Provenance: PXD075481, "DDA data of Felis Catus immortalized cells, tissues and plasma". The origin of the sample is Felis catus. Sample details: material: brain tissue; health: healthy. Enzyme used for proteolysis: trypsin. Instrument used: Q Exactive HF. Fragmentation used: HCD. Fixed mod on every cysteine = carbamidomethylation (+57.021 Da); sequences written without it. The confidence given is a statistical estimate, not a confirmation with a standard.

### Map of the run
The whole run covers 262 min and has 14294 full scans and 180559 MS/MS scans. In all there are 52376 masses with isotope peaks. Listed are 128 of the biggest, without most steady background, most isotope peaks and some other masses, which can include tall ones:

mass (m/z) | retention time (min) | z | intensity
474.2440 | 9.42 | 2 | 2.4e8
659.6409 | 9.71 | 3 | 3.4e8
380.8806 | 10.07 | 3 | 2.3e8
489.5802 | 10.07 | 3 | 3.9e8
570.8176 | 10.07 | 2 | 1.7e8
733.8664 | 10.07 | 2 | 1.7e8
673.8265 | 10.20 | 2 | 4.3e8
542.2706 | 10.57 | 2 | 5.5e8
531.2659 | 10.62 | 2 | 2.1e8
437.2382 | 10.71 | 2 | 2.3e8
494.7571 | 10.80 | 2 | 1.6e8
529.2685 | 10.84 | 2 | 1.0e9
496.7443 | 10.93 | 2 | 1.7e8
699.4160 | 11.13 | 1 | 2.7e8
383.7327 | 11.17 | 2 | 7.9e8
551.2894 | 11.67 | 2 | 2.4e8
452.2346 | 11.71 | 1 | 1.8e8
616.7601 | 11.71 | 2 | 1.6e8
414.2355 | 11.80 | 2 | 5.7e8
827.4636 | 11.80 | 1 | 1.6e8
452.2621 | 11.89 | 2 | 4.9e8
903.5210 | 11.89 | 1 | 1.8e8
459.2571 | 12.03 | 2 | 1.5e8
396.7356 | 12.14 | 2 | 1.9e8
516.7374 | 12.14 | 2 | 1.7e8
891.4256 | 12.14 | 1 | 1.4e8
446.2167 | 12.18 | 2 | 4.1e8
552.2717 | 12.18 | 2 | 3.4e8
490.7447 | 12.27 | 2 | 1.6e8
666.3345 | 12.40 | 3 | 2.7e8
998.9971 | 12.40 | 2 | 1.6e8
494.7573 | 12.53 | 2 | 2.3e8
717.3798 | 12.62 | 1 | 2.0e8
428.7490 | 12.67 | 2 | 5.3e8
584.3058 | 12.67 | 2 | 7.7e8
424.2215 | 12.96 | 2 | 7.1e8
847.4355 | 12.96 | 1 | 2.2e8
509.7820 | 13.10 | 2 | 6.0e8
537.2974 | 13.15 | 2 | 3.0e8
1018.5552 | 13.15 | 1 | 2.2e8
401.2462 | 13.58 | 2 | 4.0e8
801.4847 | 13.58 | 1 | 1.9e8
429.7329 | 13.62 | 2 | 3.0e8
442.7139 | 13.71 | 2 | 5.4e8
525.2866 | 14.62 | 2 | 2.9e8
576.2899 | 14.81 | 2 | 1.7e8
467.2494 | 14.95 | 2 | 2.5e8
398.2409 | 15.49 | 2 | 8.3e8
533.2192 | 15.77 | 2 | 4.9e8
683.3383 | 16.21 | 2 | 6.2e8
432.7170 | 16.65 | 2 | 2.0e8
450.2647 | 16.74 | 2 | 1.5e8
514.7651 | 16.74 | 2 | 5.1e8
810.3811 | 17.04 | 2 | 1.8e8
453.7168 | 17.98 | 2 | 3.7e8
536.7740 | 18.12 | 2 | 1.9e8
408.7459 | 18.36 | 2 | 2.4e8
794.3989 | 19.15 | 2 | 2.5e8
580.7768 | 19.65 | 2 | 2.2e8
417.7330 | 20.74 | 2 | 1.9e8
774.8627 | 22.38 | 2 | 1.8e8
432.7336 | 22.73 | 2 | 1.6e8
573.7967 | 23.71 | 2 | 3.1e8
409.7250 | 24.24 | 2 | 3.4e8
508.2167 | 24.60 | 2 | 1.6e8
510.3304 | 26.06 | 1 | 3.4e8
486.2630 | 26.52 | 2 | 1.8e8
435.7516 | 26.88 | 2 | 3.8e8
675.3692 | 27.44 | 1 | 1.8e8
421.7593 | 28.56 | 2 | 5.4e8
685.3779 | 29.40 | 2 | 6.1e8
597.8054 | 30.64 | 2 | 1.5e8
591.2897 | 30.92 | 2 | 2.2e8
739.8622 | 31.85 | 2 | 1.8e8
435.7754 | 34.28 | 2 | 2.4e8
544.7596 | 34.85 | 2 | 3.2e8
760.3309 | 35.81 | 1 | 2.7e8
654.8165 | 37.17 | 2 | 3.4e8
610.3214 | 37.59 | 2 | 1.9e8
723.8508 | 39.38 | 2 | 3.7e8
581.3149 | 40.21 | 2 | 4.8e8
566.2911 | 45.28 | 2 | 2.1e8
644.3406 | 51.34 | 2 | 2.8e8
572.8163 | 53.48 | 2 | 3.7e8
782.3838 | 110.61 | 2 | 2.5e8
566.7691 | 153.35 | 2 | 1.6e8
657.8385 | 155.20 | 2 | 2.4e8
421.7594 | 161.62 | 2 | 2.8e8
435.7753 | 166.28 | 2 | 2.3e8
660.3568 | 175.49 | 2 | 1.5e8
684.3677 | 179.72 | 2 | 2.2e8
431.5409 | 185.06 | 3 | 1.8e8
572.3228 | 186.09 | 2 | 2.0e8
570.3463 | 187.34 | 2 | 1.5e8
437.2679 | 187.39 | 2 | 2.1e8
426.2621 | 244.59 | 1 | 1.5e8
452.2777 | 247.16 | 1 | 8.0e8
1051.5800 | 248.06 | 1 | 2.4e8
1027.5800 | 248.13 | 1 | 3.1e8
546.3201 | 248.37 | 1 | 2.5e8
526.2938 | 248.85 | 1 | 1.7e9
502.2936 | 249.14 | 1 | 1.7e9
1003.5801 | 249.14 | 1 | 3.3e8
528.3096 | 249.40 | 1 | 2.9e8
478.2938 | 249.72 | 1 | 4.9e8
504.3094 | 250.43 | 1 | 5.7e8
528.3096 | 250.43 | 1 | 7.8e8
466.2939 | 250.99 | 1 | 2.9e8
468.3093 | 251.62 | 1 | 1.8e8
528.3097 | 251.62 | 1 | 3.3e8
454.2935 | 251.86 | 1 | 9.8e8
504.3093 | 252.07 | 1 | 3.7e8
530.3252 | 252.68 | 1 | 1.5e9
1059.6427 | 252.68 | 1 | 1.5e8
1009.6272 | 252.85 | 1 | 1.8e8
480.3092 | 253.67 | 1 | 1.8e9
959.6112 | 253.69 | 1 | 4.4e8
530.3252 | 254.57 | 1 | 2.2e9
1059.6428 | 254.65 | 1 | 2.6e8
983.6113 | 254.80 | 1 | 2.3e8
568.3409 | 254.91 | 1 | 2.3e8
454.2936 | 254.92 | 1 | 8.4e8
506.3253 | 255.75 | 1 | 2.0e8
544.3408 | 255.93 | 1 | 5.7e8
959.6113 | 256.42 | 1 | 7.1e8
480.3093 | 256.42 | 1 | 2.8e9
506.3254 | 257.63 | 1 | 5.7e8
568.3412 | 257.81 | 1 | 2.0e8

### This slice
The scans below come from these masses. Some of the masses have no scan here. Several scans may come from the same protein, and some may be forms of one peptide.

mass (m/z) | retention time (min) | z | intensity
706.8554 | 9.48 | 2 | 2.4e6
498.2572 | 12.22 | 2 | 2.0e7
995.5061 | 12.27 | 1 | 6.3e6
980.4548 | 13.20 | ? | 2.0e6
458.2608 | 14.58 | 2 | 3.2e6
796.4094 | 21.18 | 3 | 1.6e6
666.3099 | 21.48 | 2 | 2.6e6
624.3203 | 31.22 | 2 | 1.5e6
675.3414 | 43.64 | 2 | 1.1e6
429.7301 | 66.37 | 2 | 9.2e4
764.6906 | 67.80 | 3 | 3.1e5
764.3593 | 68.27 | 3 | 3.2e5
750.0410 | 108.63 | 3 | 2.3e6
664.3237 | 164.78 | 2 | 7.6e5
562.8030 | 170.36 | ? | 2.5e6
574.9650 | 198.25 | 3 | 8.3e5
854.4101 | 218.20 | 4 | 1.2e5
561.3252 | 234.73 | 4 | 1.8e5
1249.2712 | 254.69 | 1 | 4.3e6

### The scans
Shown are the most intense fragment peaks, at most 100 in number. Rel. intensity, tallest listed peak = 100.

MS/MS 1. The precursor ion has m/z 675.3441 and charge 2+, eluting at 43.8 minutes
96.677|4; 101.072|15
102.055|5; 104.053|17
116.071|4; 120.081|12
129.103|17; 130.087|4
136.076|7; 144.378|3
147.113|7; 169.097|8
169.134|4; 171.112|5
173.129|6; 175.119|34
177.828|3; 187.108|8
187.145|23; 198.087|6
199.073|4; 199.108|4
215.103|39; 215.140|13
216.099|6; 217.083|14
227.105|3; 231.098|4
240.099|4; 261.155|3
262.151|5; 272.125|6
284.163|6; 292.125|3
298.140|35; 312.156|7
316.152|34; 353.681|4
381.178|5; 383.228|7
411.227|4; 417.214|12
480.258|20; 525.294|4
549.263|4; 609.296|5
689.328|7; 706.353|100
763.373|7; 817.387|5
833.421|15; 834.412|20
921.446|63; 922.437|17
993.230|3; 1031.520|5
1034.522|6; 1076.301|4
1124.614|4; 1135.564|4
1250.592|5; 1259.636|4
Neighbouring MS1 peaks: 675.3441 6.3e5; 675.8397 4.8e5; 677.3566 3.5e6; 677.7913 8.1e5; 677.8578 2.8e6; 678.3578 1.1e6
Identified fragments:
mz,ion
101.072,Imm-Q
102.055,Imm-E
120.081,Imm-F
175.119,y1
187.108,a2
187.145,TL-CO internal
198.087,SQ-H2O internal
199.073,DT-H2O internal
199.108,PE-CO internal
215.103,b2
215.140,TL internal
216.099,SQ internal
217.083,DT internal
227.105,PE internal
262.151,y2
298.140,b3-H2O
316.152,b3
353.681,y6^2
411.227,b4-H2O
480.258,y4
609.296,y5
689.328,y6-NH3
706.353,y6
817.387,y7-NH3
834.412,y7
921.446,y8
1034.522,y9
1250.592,y11
Suggested sequence: VDTLSQPEAFSR - very strong, 99%

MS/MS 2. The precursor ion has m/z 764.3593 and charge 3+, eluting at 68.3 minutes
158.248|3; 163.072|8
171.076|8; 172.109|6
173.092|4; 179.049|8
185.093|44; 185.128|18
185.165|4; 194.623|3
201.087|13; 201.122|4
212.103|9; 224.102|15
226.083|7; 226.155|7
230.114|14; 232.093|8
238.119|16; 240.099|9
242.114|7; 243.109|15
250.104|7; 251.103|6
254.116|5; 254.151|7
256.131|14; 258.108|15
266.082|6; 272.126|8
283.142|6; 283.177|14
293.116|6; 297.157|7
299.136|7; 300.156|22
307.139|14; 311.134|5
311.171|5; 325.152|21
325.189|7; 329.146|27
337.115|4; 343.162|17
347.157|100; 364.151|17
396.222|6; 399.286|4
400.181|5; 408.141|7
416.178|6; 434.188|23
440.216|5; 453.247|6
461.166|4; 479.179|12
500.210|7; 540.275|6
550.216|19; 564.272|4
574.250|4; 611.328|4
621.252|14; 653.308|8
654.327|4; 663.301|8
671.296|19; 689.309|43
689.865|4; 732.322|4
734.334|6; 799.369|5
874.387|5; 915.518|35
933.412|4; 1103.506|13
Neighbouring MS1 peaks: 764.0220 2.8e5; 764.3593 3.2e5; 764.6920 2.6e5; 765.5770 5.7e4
Identified fragments:
mz,ion
163.072,y2
185.128,b2
212.103,GPG internal
224.102,PSG-H2O internal
230.114,AAS internal
232.093,y3-H2O
238.119,PGT-H2O internal
242.114,PSG internal
250.104,y3
254.116,EAA-H2O internal
254.151,PGV internal
256.131,PGT internal
272.126,EAA internal
283.142,QPG internal
300.156,b3
311.171,GPGV internal
325.189,PGVA internal
329.146,y4-H2O
343.162,PGTS internal
347.157,y4
364.151,YEA internal
396.222,PGVAA internal
400.181,AAEQ internal
408.141,DYE internal
416.178,y5-H2O
434.188,y5
440.216,PGTSP internal
479.179,ADYE internal
574.250,b5-H2O
663.301,b6
671.296,y8-H2O
689.309,y8
734.334,b7
799.369,y9-H2O
874.387,b9-H2O
1103.506,b12
Suggested sequence: IADYEAASAGPGVAAEQPGTSPSGS isolated at M+1 - strong, 90%

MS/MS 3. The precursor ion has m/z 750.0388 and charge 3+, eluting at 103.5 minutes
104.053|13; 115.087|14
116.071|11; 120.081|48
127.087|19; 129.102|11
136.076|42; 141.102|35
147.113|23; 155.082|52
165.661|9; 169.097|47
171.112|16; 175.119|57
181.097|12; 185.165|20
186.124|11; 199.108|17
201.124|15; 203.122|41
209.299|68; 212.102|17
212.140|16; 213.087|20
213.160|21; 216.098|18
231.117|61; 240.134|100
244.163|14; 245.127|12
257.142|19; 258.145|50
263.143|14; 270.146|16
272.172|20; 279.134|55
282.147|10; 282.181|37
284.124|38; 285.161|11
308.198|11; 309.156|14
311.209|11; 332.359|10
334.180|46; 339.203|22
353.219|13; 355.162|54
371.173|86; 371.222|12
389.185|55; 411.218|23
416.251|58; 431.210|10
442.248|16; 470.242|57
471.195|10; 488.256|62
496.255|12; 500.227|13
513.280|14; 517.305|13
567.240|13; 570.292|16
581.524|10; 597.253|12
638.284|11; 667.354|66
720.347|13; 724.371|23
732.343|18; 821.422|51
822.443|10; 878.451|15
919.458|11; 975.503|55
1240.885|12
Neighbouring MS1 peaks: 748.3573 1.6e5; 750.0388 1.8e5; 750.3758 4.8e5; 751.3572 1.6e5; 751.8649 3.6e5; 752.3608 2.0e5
Identified fragments:
mz,ion
141.102,a2
169.097,b2
175.119,y1
212.102,GPG internal
240.134,APA internal
257.142,y5^2
272.172,y2
282.181,b3
284.124,APD internal
309.156,PGPG internal
334.180,y7^2
353.219,b4
355.162,APDA internal
411.218,y9^2
431.210,y10-NH3^2
488.256,y11^2
496.255,y5-NH3
513.280,y5
567.240,PDAPDA internal
667.354,y7
724.371,y8
821.422,y9
878.451,y10
919.458,b10
975.503,y11
Suggested sequence: APLAPDAPDAPAADPGPGPGPGSPR - very strong, 99%

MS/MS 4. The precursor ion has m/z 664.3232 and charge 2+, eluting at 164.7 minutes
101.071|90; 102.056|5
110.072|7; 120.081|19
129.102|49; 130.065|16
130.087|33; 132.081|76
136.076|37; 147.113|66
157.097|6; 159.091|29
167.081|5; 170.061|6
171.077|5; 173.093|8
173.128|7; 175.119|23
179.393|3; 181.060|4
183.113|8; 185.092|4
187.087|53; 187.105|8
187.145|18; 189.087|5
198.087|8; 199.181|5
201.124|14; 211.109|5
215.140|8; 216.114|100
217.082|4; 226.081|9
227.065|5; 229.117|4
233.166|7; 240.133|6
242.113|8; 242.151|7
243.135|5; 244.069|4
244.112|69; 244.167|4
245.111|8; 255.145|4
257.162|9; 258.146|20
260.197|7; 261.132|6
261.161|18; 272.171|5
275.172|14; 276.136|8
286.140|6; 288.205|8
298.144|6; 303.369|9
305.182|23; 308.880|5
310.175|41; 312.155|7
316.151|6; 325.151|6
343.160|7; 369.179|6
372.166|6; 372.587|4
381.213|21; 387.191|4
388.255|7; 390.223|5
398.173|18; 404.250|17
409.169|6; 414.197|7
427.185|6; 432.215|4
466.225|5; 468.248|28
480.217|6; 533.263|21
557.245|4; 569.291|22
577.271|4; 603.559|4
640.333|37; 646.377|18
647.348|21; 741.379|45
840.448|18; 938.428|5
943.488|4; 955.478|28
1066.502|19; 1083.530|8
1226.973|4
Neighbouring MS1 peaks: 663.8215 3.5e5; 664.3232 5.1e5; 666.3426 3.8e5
Identified fragments: nothing assigned
Suggested sequence: no confident match
Part of the spectrum fits: GWQDVTATSAYK, charge 2, m/z 663.82; its peaks: y1 147.113, y2 310.175, b3 372.166, y3 381.213, y4 468.248, y5 569.291, y6 640.333, y7 741.379, y8 840.448, y9 955.478, y10 1083.530

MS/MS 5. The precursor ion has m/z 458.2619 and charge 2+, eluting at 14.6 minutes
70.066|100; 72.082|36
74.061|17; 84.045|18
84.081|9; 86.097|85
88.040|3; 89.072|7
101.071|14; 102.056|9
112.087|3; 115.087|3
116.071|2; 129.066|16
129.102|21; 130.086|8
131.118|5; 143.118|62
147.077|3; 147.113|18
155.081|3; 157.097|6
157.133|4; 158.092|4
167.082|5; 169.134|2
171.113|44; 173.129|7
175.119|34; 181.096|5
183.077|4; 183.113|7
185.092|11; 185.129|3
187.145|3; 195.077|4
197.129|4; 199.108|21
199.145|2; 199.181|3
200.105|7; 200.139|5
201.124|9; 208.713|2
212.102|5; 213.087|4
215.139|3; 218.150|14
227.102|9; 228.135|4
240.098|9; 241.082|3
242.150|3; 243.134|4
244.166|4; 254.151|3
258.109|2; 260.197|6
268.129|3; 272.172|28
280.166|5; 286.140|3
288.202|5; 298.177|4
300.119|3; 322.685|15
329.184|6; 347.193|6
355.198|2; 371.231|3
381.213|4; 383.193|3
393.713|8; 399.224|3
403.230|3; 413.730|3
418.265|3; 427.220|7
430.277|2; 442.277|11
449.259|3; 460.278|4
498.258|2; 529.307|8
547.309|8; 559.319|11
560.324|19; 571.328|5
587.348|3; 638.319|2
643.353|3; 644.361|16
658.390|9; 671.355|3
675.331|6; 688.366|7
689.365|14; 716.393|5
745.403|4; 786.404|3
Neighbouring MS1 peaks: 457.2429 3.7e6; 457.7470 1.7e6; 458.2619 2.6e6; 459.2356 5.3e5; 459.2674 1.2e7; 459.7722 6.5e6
Identified fragments:
mz,ion
70.066,Imm-P
72.082,Imm-V
74.061,Imm-T
84.045,Imm-E-H2O
84.081,Imm-K-NH3
86.097,Imm-L/I
102.056,Imm-E
129.102,y1-H2O
130.086,y1-NH3
143.118,a2
147.113,y1
157.097,PS-CO internal
167.082,PS-H2O internal
171.113,b2
181.096,TP-H2O internal
185.092,PS internal
199.108,TP internal
200.139,y2-H2O
201.124,y2-NH3
215.139,IE-CO internal
218.150,y2
243.134,IE internal
244.166,a3
254.151,b3-H2O
268.129,TPS-H2O internal
280.166,VTP-H2O internal
286.140,TPS internal
298.177,VTP internal
322.685,y6^2
329.184,y3-H2O
347.193,y3
399.224,TPSI internal
427.220,PSIE internal
449.259,prec-H2O^2
460.278,y4
498.258,PSIEA internal
547.309,y5
644.361,y6
745.403,y7
Suggested sequence: AVTPSIEAK - very strong, 99%

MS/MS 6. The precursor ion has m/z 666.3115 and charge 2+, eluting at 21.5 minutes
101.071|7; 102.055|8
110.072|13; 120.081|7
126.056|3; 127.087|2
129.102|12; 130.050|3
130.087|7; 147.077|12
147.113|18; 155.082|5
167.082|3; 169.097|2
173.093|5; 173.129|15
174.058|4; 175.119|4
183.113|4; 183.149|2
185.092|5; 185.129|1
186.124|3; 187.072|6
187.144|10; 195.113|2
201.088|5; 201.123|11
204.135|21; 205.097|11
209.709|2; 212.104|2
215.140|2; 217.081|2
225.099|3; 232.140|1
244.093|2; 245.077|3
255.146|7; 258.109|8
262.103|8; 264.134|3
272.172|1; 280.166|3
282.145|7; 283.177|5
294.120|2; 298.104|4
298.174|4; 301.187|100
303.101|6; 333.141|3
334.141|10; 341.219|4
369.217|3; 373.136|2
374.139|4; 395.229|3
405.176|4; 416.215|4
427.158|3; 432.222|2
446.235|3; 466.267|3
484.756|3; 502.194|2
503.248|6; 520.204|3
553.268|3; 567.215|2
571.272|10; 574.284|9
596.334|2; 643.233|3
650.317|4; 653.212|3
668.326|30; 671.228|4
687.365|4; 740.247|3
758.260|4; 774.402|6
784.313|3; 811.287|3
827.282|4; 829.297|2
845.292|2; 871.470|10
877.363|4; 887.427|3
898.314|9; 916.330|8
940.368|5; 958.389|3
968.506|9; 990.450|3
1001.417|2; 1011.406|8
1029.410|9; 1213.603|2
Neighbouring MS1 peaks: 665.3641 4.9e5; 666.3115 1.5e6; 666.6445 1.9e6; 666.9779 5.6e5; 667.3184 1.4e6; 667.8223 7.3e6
Identified fragments:
mz,ion
101.071,Imm-Q
102.055,Imm-E
174.058,b1
175.119,y1
303.101,b2
374.139,b3
427.158,b4-H2O
446.235,y4
502.194,b5
571.272,y13-NH3^2
574.284,y5
887.427,y10
Suggested sequence: (+42.01)-MEAAGAGAGQPSSR - strong, 90%

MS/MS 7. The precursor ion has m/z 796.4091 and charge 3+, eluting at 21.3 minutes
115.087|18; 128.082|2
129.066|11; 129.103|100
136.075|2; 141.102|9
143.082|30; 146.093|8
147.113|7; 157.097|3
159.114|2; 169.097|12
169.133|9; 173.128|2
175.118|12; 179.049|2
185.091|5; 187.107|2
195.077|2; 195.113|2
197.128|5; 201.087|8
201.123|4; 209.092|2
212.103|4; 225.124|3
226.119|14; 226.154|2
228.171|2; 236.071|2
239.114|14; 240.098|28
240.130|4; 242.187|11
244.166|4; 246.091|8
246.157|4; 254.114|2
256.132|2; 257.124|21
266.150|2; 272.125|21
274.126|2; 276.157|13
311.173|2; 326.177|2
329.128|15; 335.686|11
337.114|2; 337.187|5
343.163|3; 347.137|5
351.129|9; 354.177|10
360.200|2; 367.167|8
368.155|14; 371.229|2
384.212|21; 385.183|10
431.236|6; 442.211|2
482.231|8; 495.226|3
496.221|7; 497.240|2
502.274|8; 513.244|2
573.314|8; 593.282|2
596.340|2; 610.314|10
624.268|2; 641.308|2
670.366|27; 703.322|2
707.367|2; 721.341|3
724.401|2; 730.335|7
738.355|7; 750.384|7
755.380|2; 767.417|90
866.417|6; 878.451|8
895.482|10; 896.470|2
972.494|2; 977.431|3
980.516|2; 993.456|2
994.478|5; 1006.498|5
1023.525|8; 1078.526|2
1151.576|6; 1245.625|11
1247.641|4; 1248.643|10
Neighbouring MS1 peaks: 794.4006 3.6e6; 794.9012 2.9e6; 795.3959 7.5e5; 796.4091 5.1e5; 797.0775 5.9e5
Identified fragments:
mz,ion
175.118,y1
225.124,b2-H2O
246.157,y2
257.124,AAN internal
266.150,PPA internal
311.173,PAAA internal
335.686,y7^2
337.187,PPAA internal
354.177,PQQ internal
360.200,y3
371.229,b3
384.212,y8^2
385.183,QQQ internal
431.236,y4
502.274,y5
513.244,QQQQ internal
573.314,y6
596.340,b5
610.314,b10-NH3^2
670.366,y7
707.367,b6-NH3
724.401,b6
738.355,PQQQQQ internal
750.384,y8-NH3
767.417,y8
878.451,y9-NH3
895.482,y9
980.516,b8
1006.498,y10-NH3
1023.525,y10
Suggested sequence: (+42.01)-SLKPQQQQQQQQQPPAAANAR - moderate, 80% or SLK(+42.01)PQQQQQQQQQPPAAANAR - very weak, 15%
The fragments leave the site open.

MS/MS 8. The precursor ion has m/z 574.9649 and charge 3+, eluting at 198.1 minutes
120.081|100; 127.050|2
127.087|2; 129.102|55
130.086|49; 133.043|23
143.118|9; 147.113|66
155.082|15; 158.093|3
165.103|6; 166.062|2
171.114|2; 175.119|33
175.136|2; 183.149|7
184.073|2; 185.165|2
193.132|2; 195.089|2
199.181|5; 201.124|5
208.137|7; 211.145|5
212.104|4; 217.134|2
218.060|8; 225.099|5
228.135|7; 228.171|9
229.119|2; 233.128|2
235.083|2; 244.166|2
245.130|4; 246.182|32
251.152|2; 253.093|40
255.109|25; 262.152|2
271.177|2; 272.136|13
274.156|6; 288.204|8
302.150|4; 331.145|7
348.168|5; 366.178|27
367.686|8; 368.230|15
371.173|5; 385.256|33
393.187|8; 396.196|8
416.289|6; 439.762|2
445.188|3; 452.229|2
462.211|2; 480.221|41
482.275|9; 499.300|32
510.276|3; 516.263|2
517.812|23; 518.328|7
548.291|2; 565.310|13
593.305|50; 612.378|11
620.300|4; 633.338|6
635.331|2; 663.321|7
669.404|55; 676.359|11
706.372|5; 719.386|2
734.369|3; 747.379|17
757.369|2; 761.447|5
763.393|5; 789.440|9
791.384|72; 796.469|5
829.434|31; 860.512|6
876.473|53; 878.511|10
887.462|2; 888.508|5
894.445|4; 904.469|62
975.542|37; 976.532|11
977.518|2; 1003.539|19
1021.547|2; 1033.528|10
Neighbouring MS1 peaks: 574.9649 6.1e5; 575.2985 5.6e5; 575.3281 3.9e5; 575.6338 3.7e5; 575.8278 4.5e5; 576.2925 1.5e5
Identified fragments:
mz,ion
120.081,Imm-F
127.050,b2^2
133.043,Imm-C(cam)
158.093,y1-NH3
175.119,y1
193.132,y3^2
225.099,a2
235.083,b2-H2O
253.093,b2
271.177,y2-NH3
288.204,y2
302.150,PGF internal
331.145,CGL internal
348.168,b3-H2O
366.178,b3
368.230,y3-NH3
385.256,y3
445.188,CGLN internal
462.211,b4-H2O
480.221,b4
482.275,y4-NH3
499.300,y4
565.310,a5
593.305,b5
612.378,y5
669.404,y6
719.386,a7
747.379,b7
829.434,y7
894.445,b8
1033.528,y9
Suggested sequence: DHINLPGFCGLNPLR - very strong, 99%

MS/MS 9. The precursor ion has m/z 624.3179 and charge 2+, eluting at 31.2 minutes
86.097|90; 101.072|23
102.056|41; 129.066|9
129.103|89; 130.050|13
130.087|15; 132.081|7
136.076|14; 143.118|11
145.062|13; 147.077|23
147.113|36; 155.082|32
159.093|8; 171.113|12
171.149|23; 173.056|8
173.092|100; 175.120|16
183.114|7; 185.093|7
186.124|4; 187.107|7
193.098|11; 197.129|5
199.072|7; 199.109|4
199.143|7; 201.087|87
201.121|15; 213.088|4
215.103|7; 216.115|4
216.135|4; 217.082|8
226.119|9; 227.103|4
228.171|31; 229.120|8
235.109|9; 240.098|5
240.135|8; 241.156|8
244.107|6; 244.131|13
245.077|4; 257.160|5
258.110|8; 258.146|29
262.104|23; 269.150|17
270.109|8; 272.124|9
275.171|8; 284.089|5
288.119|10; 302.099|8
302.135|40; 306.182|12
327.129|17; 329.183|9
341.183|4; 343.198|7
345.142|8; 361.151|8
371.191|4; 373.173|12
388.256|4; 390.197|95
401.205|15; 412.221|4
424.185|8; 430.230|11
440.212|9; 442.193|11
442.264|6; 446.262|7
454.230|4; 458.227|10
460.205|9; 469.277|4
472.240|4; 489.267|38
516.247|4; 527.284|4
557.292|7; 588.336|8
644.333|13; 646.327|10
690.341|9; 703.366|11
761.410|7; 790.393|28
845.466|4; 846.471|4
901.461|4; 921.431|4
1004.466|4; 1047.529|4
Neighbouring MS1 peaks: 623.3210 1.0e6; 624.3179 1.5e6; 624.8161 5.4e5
Identified fragments:
mz,ion
86.097,Imm-L/I
101.072,Imm-Q
102.056,Imm-E
129.066,y1-H2O
130.050,y1-NH3
143.118,GL-CO internal
145.062,SG internal
147.077,y1
171.113,GL internal
171.149,VV-CO internal
173.092,a2
187.107,DV-CO internal
199.072,ES-H2O internal
199.143,VV internal
201.087,b2
215.103,DV internal
216.135,KD-CO internal
217.082,ES internal
228.171,VK internal
240.135,SGL-H2O internal
244.131,KD internal
245.077,y2-NH3
258.146,SGL internal
262.104,y2
270.109,b3-H2O
288.119,b3
302.135,SDV internal
327.129,b4-H2O
343.198,VKD internal
345.142,b4
373.173,y3-NH3
390.197,y3
401.205,SDVV internal
430.230,a5
440.212,b5-H2O
442.264,DVVK internal
458.227,b5
472.240,y4-NH3
489.267,y4
588.336,y5
703.366,y6
790.393,y7
1047.529,y10
Suggested sequence: AESGLSDVVKDQ - very strong, 99%

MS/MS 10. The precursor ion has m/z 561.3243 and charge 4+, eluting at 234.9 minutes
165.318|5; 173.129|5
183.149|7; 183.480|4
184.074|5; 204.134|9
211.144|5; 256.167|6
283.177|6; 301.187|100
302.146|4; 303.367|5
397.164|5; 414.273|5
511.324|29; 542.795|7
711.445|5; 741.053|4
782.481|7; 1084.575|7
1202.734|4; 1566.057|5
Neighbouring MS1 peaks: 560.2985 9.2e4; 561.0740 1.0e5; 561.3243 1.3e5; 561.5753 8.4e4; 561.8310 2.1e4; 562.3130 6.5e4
Identified fragments:
mz,ion
183.149,IP-CO internal
204.134,y2
211.144,IP internal
256.167,y5^2
283.177,y3-H2O
301.187,y3
414.273,y4
511.324,y5
542.795,b10-H2O^2
711.445,y7
782.481,y8
1084.575,b10-H2O
Suggested sequence: AAQKLEQFVSILMASIPLPGK isolated at M+1 - strong, 85% or other - very weak, 15%

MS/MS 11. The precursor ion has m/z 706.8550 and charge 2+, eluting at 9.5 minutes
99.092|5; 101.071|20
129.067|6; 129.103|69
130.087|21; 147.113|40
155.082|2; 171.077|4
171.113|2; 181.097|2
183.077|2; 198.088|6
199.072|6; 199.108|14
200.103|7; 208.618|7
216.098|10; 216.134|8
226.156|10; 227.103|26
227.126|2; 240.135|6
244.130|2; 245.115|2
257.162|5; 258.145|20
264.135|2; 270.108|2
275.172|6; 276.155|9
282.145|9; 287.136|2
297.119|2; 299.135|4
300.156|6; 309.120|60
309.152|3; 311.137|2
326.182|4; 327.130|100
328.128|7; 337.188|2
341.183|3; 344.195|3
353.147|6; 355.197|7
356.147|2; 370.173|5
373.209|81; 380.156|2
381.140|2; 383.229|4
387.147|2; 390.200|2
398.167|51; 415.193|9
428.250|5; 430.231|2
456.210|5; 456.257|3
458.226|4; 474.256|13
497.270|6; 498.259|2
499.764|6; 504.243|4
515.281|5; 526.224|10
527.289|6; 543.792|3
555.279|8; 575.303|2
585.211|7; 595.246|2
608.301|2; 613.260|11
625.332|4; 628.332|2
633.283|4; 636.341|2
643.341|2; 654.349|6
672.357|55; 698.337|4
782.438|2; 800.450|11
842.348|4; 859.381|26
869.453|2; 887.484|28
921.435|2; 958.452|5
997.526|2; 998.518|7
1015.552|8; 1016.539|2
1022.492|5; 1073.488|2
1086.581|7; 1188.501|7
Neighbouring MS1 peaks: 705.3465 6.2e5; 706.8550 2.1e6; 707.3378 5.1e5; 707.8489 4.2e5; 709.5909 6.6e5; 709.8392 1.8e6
Identified fragments:
mz,ion
101.071,Imm-Q
129.103,y1-H2O
130.087,y1-NH3
147.113,y1
171.077,a2
171.113,PT-CO internal
181.097,PT-H2O internal
198.088,SQ-H2O internal
199.072,b2
199.108,PT internal
200.103,QA internal
216.098,SQ internal
216.134,SK internal
226.156,KP internal
227.103,PE internal
258.145,y2-H2O
276.155,y2
282.145,PTT-H2O internal
287.136,SQA internal
299.135,a3
300.156,PTT internal
309.120,b3-H2O
326.182,QSK-H2O internal
327.130,b3
344.195,QSK internal
355.197,y3-H2O
370.173,a4
373.209,y3
380.156,b4-H2O
381.140,b4-NH3
398.167,b4
415.193,SQAQ internal
428.250,KPTT internal
474.256,y4
499.764,y9-NH3^2
526.224,b5
543.792,y10^2
575.303,y5
595.246,b6-H2O
613.260,b6
654.349,y6-H2O
672.357,y6
698.337,prec-NH3^2
782.438,y7-H2O
800.450,y7
887.484,y8
921.435,b9-H2O
997.526,y9-H2O
998.518,y9-NH3
1015.552,y9
1022.492,b10-H2O
1086.581,y10
Suggested sequence: (-17.03)-QSQAQSKPTTPEK - very strong, 99%

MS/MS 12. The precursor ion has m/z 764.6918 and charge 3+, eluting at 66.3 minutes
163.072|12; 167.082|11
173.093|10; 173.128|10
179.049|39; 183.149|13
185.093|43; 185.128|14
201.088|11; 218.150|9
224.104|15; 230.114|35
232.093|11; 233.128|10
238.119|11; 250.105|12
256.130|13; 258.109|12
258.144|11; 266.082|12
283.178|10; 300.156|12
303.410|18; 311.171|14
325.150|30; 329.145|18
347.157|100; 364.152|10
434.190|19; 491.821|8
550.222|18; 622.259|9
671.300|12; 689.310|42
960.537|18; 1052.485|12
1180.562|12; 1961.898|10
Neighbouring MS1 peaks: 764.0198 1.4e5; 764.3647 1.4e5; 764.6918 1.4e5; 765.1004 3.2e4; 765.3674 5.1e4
Identified fragments:
mz,ion
163.072,y2
185.128,b2
230.114,AAS internal
232.093,y3-H2O
238.119,PGT-H2O internal
250.105,y3
256.130,PGT internal
300.156,b3
311.171,GPGV internal
329.145,y4-H2O
347.157,y4
364.152,YEA internal
434.190,y5
671.300,y8-H2O
689.310,y8
Suggested sequence: IADYEAASAGPGVAAEQPGTSPSGS isolated at M+2 - strong, 85% or other - very weak, 15%

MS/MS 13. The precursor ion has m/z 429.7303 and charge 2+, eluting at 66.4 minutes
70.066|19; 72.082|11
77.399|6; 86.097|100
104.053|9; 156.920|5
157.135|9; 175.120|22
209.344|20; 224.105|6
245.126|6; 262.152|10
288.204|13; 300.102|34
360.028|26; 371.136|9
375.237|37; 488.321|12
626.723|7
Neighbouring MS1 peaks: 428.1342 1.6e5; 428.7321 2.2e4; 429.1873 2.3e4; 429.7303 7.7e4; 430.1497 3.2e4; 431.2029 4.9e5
Identified fragments:
mz,ion
86.097,Imm-L/I
104.053,Imm-M
175.120,y1
245.126,y2-NH3
262.152,y2
300.102,b3
371.136,b4
375.237,y3
488.321,y4
Suggested sequence: (-17.03)-QGMALLSR - very strong, 99%

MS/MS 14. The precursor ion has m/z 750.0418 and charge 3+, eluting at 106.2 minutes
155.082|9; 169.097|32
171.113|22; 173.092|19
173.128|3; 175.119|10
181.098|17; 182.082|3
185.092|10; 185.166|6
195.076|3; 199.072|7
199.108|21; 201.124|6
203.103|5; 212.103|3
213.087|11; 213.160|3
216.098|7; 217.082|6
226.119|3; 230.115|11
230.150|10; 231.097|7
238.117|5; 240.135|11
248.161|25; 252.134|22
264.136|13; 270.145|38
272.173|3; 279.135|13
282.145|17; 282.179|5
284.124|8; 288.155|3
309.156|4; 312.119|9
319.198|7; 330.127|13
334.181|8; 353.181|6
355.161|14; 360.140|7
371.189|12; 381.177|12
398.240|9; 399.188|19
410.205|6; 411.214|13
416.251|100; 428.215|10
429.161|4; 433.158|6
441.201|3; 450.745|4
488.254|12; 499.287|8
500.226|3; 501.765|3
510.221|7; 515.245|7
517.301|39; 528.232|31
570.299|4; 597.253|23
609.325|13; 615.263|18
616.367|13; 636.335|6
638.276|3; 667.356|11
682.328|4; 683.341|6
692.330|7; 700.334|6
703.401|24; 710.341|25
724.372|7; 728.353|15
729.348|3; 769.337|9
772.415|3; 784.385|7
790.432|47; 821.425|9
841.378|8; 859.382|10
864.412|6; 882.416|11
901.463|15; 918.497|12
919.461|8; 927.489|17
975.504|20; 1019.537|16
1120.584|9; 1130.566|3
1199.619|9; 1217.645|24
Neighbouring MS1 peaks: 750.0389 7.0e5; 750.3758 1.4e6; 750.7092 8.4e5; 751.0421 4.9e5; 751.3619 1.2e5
Same precursor as scan 3, but 3 min later. Recurring here: that scan's y2, y7, y7^2, y8, y9, y9^2, y11 and y11^2.
Identified fragments:
mz,ion
169.097,b2
175.119,y1
272.173,y2
282.179,b3
334.181,y7^2
411.214,y9^2
488.254,y11^2
570.299,y6
636.335,b7
667.356,y7
692.330,y16-NH3^2
724.372,y8
821.425,y9
919.461,b10
975.504,y11
Suggested sequence: APLAPDAPDAPAADPGPGPGPGSPR - strong, 90%
Likely also present: ATPATEESIMPTTQSSVTPATK, charge 3, m/z 750.04; its peaks: b2 173.092, y2 248.161, b3 270.145, y3 319.198, y4 416.251, y5 517.301, y6 616.367, y7 703.401, y8 790.432, y10 1019.537, y11 1120.584, y12 1217.645

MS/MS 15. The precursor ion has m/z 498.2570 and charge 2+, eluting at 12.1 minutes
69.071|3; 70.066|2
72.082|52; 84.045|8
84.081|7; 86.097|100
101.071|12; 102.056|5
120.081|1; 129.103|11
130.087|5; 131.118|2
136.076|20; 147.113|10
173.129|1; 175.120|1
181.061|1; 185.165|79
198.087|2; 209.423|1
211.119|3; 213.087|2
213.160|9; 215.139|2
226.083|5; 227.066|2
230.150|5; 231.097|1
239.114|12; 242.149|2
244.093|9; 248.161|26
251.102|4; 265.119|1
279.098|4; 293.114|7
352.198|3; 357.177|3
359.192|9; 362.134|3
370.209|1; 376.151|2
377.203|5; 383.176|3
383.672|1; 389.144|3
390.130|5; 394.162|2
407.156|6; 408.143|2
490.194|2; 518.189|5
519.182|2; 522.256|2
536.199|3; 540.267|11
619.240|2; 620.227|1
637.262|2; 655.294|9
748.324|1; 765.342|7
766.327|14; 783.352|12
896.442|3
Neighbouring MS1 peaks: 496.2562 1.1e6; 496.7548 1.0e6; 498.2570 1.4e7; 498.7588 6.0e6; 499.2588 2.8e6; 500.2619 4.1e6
Identified fragments:
mz,ion
72.082,Imm-V
84.045,Imm-E-H2O
84.081,Imm-K-NH3
86.097,Imm-L/I
101.071,Imm-Q
102.056,Imm-E
129.103,y1-H2O
130.087,y1-NH3
136.076,Imm-Y
147.113,y1
185.165,a2
213.087,ET-H2O internal
213.160,b2
230.150,y2-H2O
231.097,ET internal
242.149,IQ internal
244.093,QD internal
248.161,y2
251.102,DY-CO internal
265.119,YE-CO internal
279.098,DY internal
293.114,YE internal
357.177,IQD internal
359.192,y3-H2O
376.151,YET-H2O internal
377.203,y3
383.176,y6-H2O^2
390.130,DYE-H2O internal
394.162,YET internal
407.156,QDY internal
408.143,DYE internal
522.256,y4-H2O
536.199,QDYE internal
540.267,y4
655.294,y5
765.342,y6-H2O
766.327,y6-NH3
783.352,y6
896.442,y7
Suggested sequence: VIQDYETK - very strong, 99%

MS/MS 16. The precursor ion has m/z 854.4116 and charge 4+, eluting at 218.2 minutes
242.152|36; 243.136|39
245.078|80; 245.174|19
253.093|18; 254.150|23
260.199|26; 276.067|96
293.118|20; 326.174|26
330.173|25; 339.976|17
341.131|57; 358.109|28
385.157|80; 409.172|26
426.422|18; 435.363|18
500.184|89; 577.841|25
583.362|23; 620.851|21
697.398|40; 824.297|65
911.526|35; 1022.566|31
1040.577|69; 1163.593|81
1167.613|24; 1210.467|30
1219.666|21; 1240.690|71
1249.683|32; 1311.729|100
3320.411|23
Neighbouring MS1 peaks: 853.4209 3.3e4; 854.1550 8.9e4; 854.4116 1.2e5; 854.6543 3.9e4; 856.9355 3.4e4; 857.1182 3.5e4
Identified fragments:
mz,ion
243.136,b2
245.078,ED internal
253.093,DH internal
260.199,y2
276.067,CD internal
385.157,b3-H2O
500.184,b4-H2O
583.362,y5
620.851,y11^2
697.398,y6
911.526,y8
1022.566,y9-H2O
1040.577,y9
1240.690,y11
1311.729,y12
Suggested sequence: ELCDYFVDHMGDYEDVLASLETLNHSVLK isolated at M+2 - strong, 90%

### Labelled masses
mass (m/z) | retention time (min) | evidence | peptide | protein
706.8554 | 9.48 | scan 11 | (-17.03)-QSQAQSKPTTPEK | ARFGEF2
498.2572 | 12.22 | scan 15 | VIQDYETK | PNP
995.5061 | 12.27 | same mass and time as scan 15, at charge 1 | VIQDYETK | PNP
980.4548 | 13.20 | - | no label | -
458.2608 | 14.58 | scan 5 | AVTPSIEAK | ATXN2
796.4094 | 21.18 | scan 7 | (+42.01)-SLKPQQQQQQQQQPPAAANAR (site uncertain) | ATXN2
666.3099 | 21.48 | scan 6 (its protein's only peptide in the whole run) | (+42.01)-MEAAGAGAGQPSSR | TMEM242 (rests on one peptide)
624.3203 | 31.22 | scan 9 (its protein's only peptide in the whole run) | AESGLSDVVKDQ | THEM6 (rests on one peptide)
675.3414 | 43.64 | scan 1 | VDTLSQPEAFSR | NECAB2
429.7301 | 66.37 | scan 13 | (-17.03)-QGMALLSR | SNX30
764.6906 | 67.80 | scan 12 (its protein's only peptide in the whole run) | IADYEAASAGPGVAAEQPGTSPSGS isolated at M+2 | Mitochondrial import inner membrane translocase subunit (A0ABI7Z5A2) (rests on one peptide)
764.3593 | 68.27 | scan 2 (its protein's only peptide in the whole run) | IADYEAASAGPGVAAEQPGTSPSGS isolated at M+1 | Mitochondrial import inner membrane translocase subunit (A0ABI7Z5A2) (rests on one peptide)
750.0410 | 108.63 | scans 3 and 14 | APLAPDAPDAPAADPGPGPGPGSPR | NECAB2
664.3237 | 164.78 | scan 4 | no label | -
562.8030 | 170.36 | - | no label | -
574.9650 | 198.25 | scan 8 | DHINLPGFCGLNPLR | PNP
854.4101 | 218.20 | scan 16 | ELCDYFVDHMGDYEDVLASLETLNHSVLK isolated at M+2 | NECAB2
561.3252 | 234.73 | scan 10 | AAQKLEQFVSILMASIPLPGK isolated at M+1 | PNP
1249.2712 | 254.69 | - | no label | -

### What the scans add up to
- Scans 1, 3, 14 and 16: 3 peptides of N-terminal EF-hand calcium binding protein 2 (NECAB2, A0ABI7WLF3). These scans cover residues 43-67, 126-154 and 370-381 of its 394 residues.
- Scans 5 and 7: 2 peptides of Sm domain-containing protein (ATXN2, A0ABI8ABW1). These scans cover residues 163-183 and 729-737 of its 1287 residues.
- Scans 8, 10 and 15: 3 peptides of Purine nucleoside phosphorylase (PNP, A0ABI7XWD4). These scans cover residues 148-162, 259-266 and 281-301 of its 303 residues.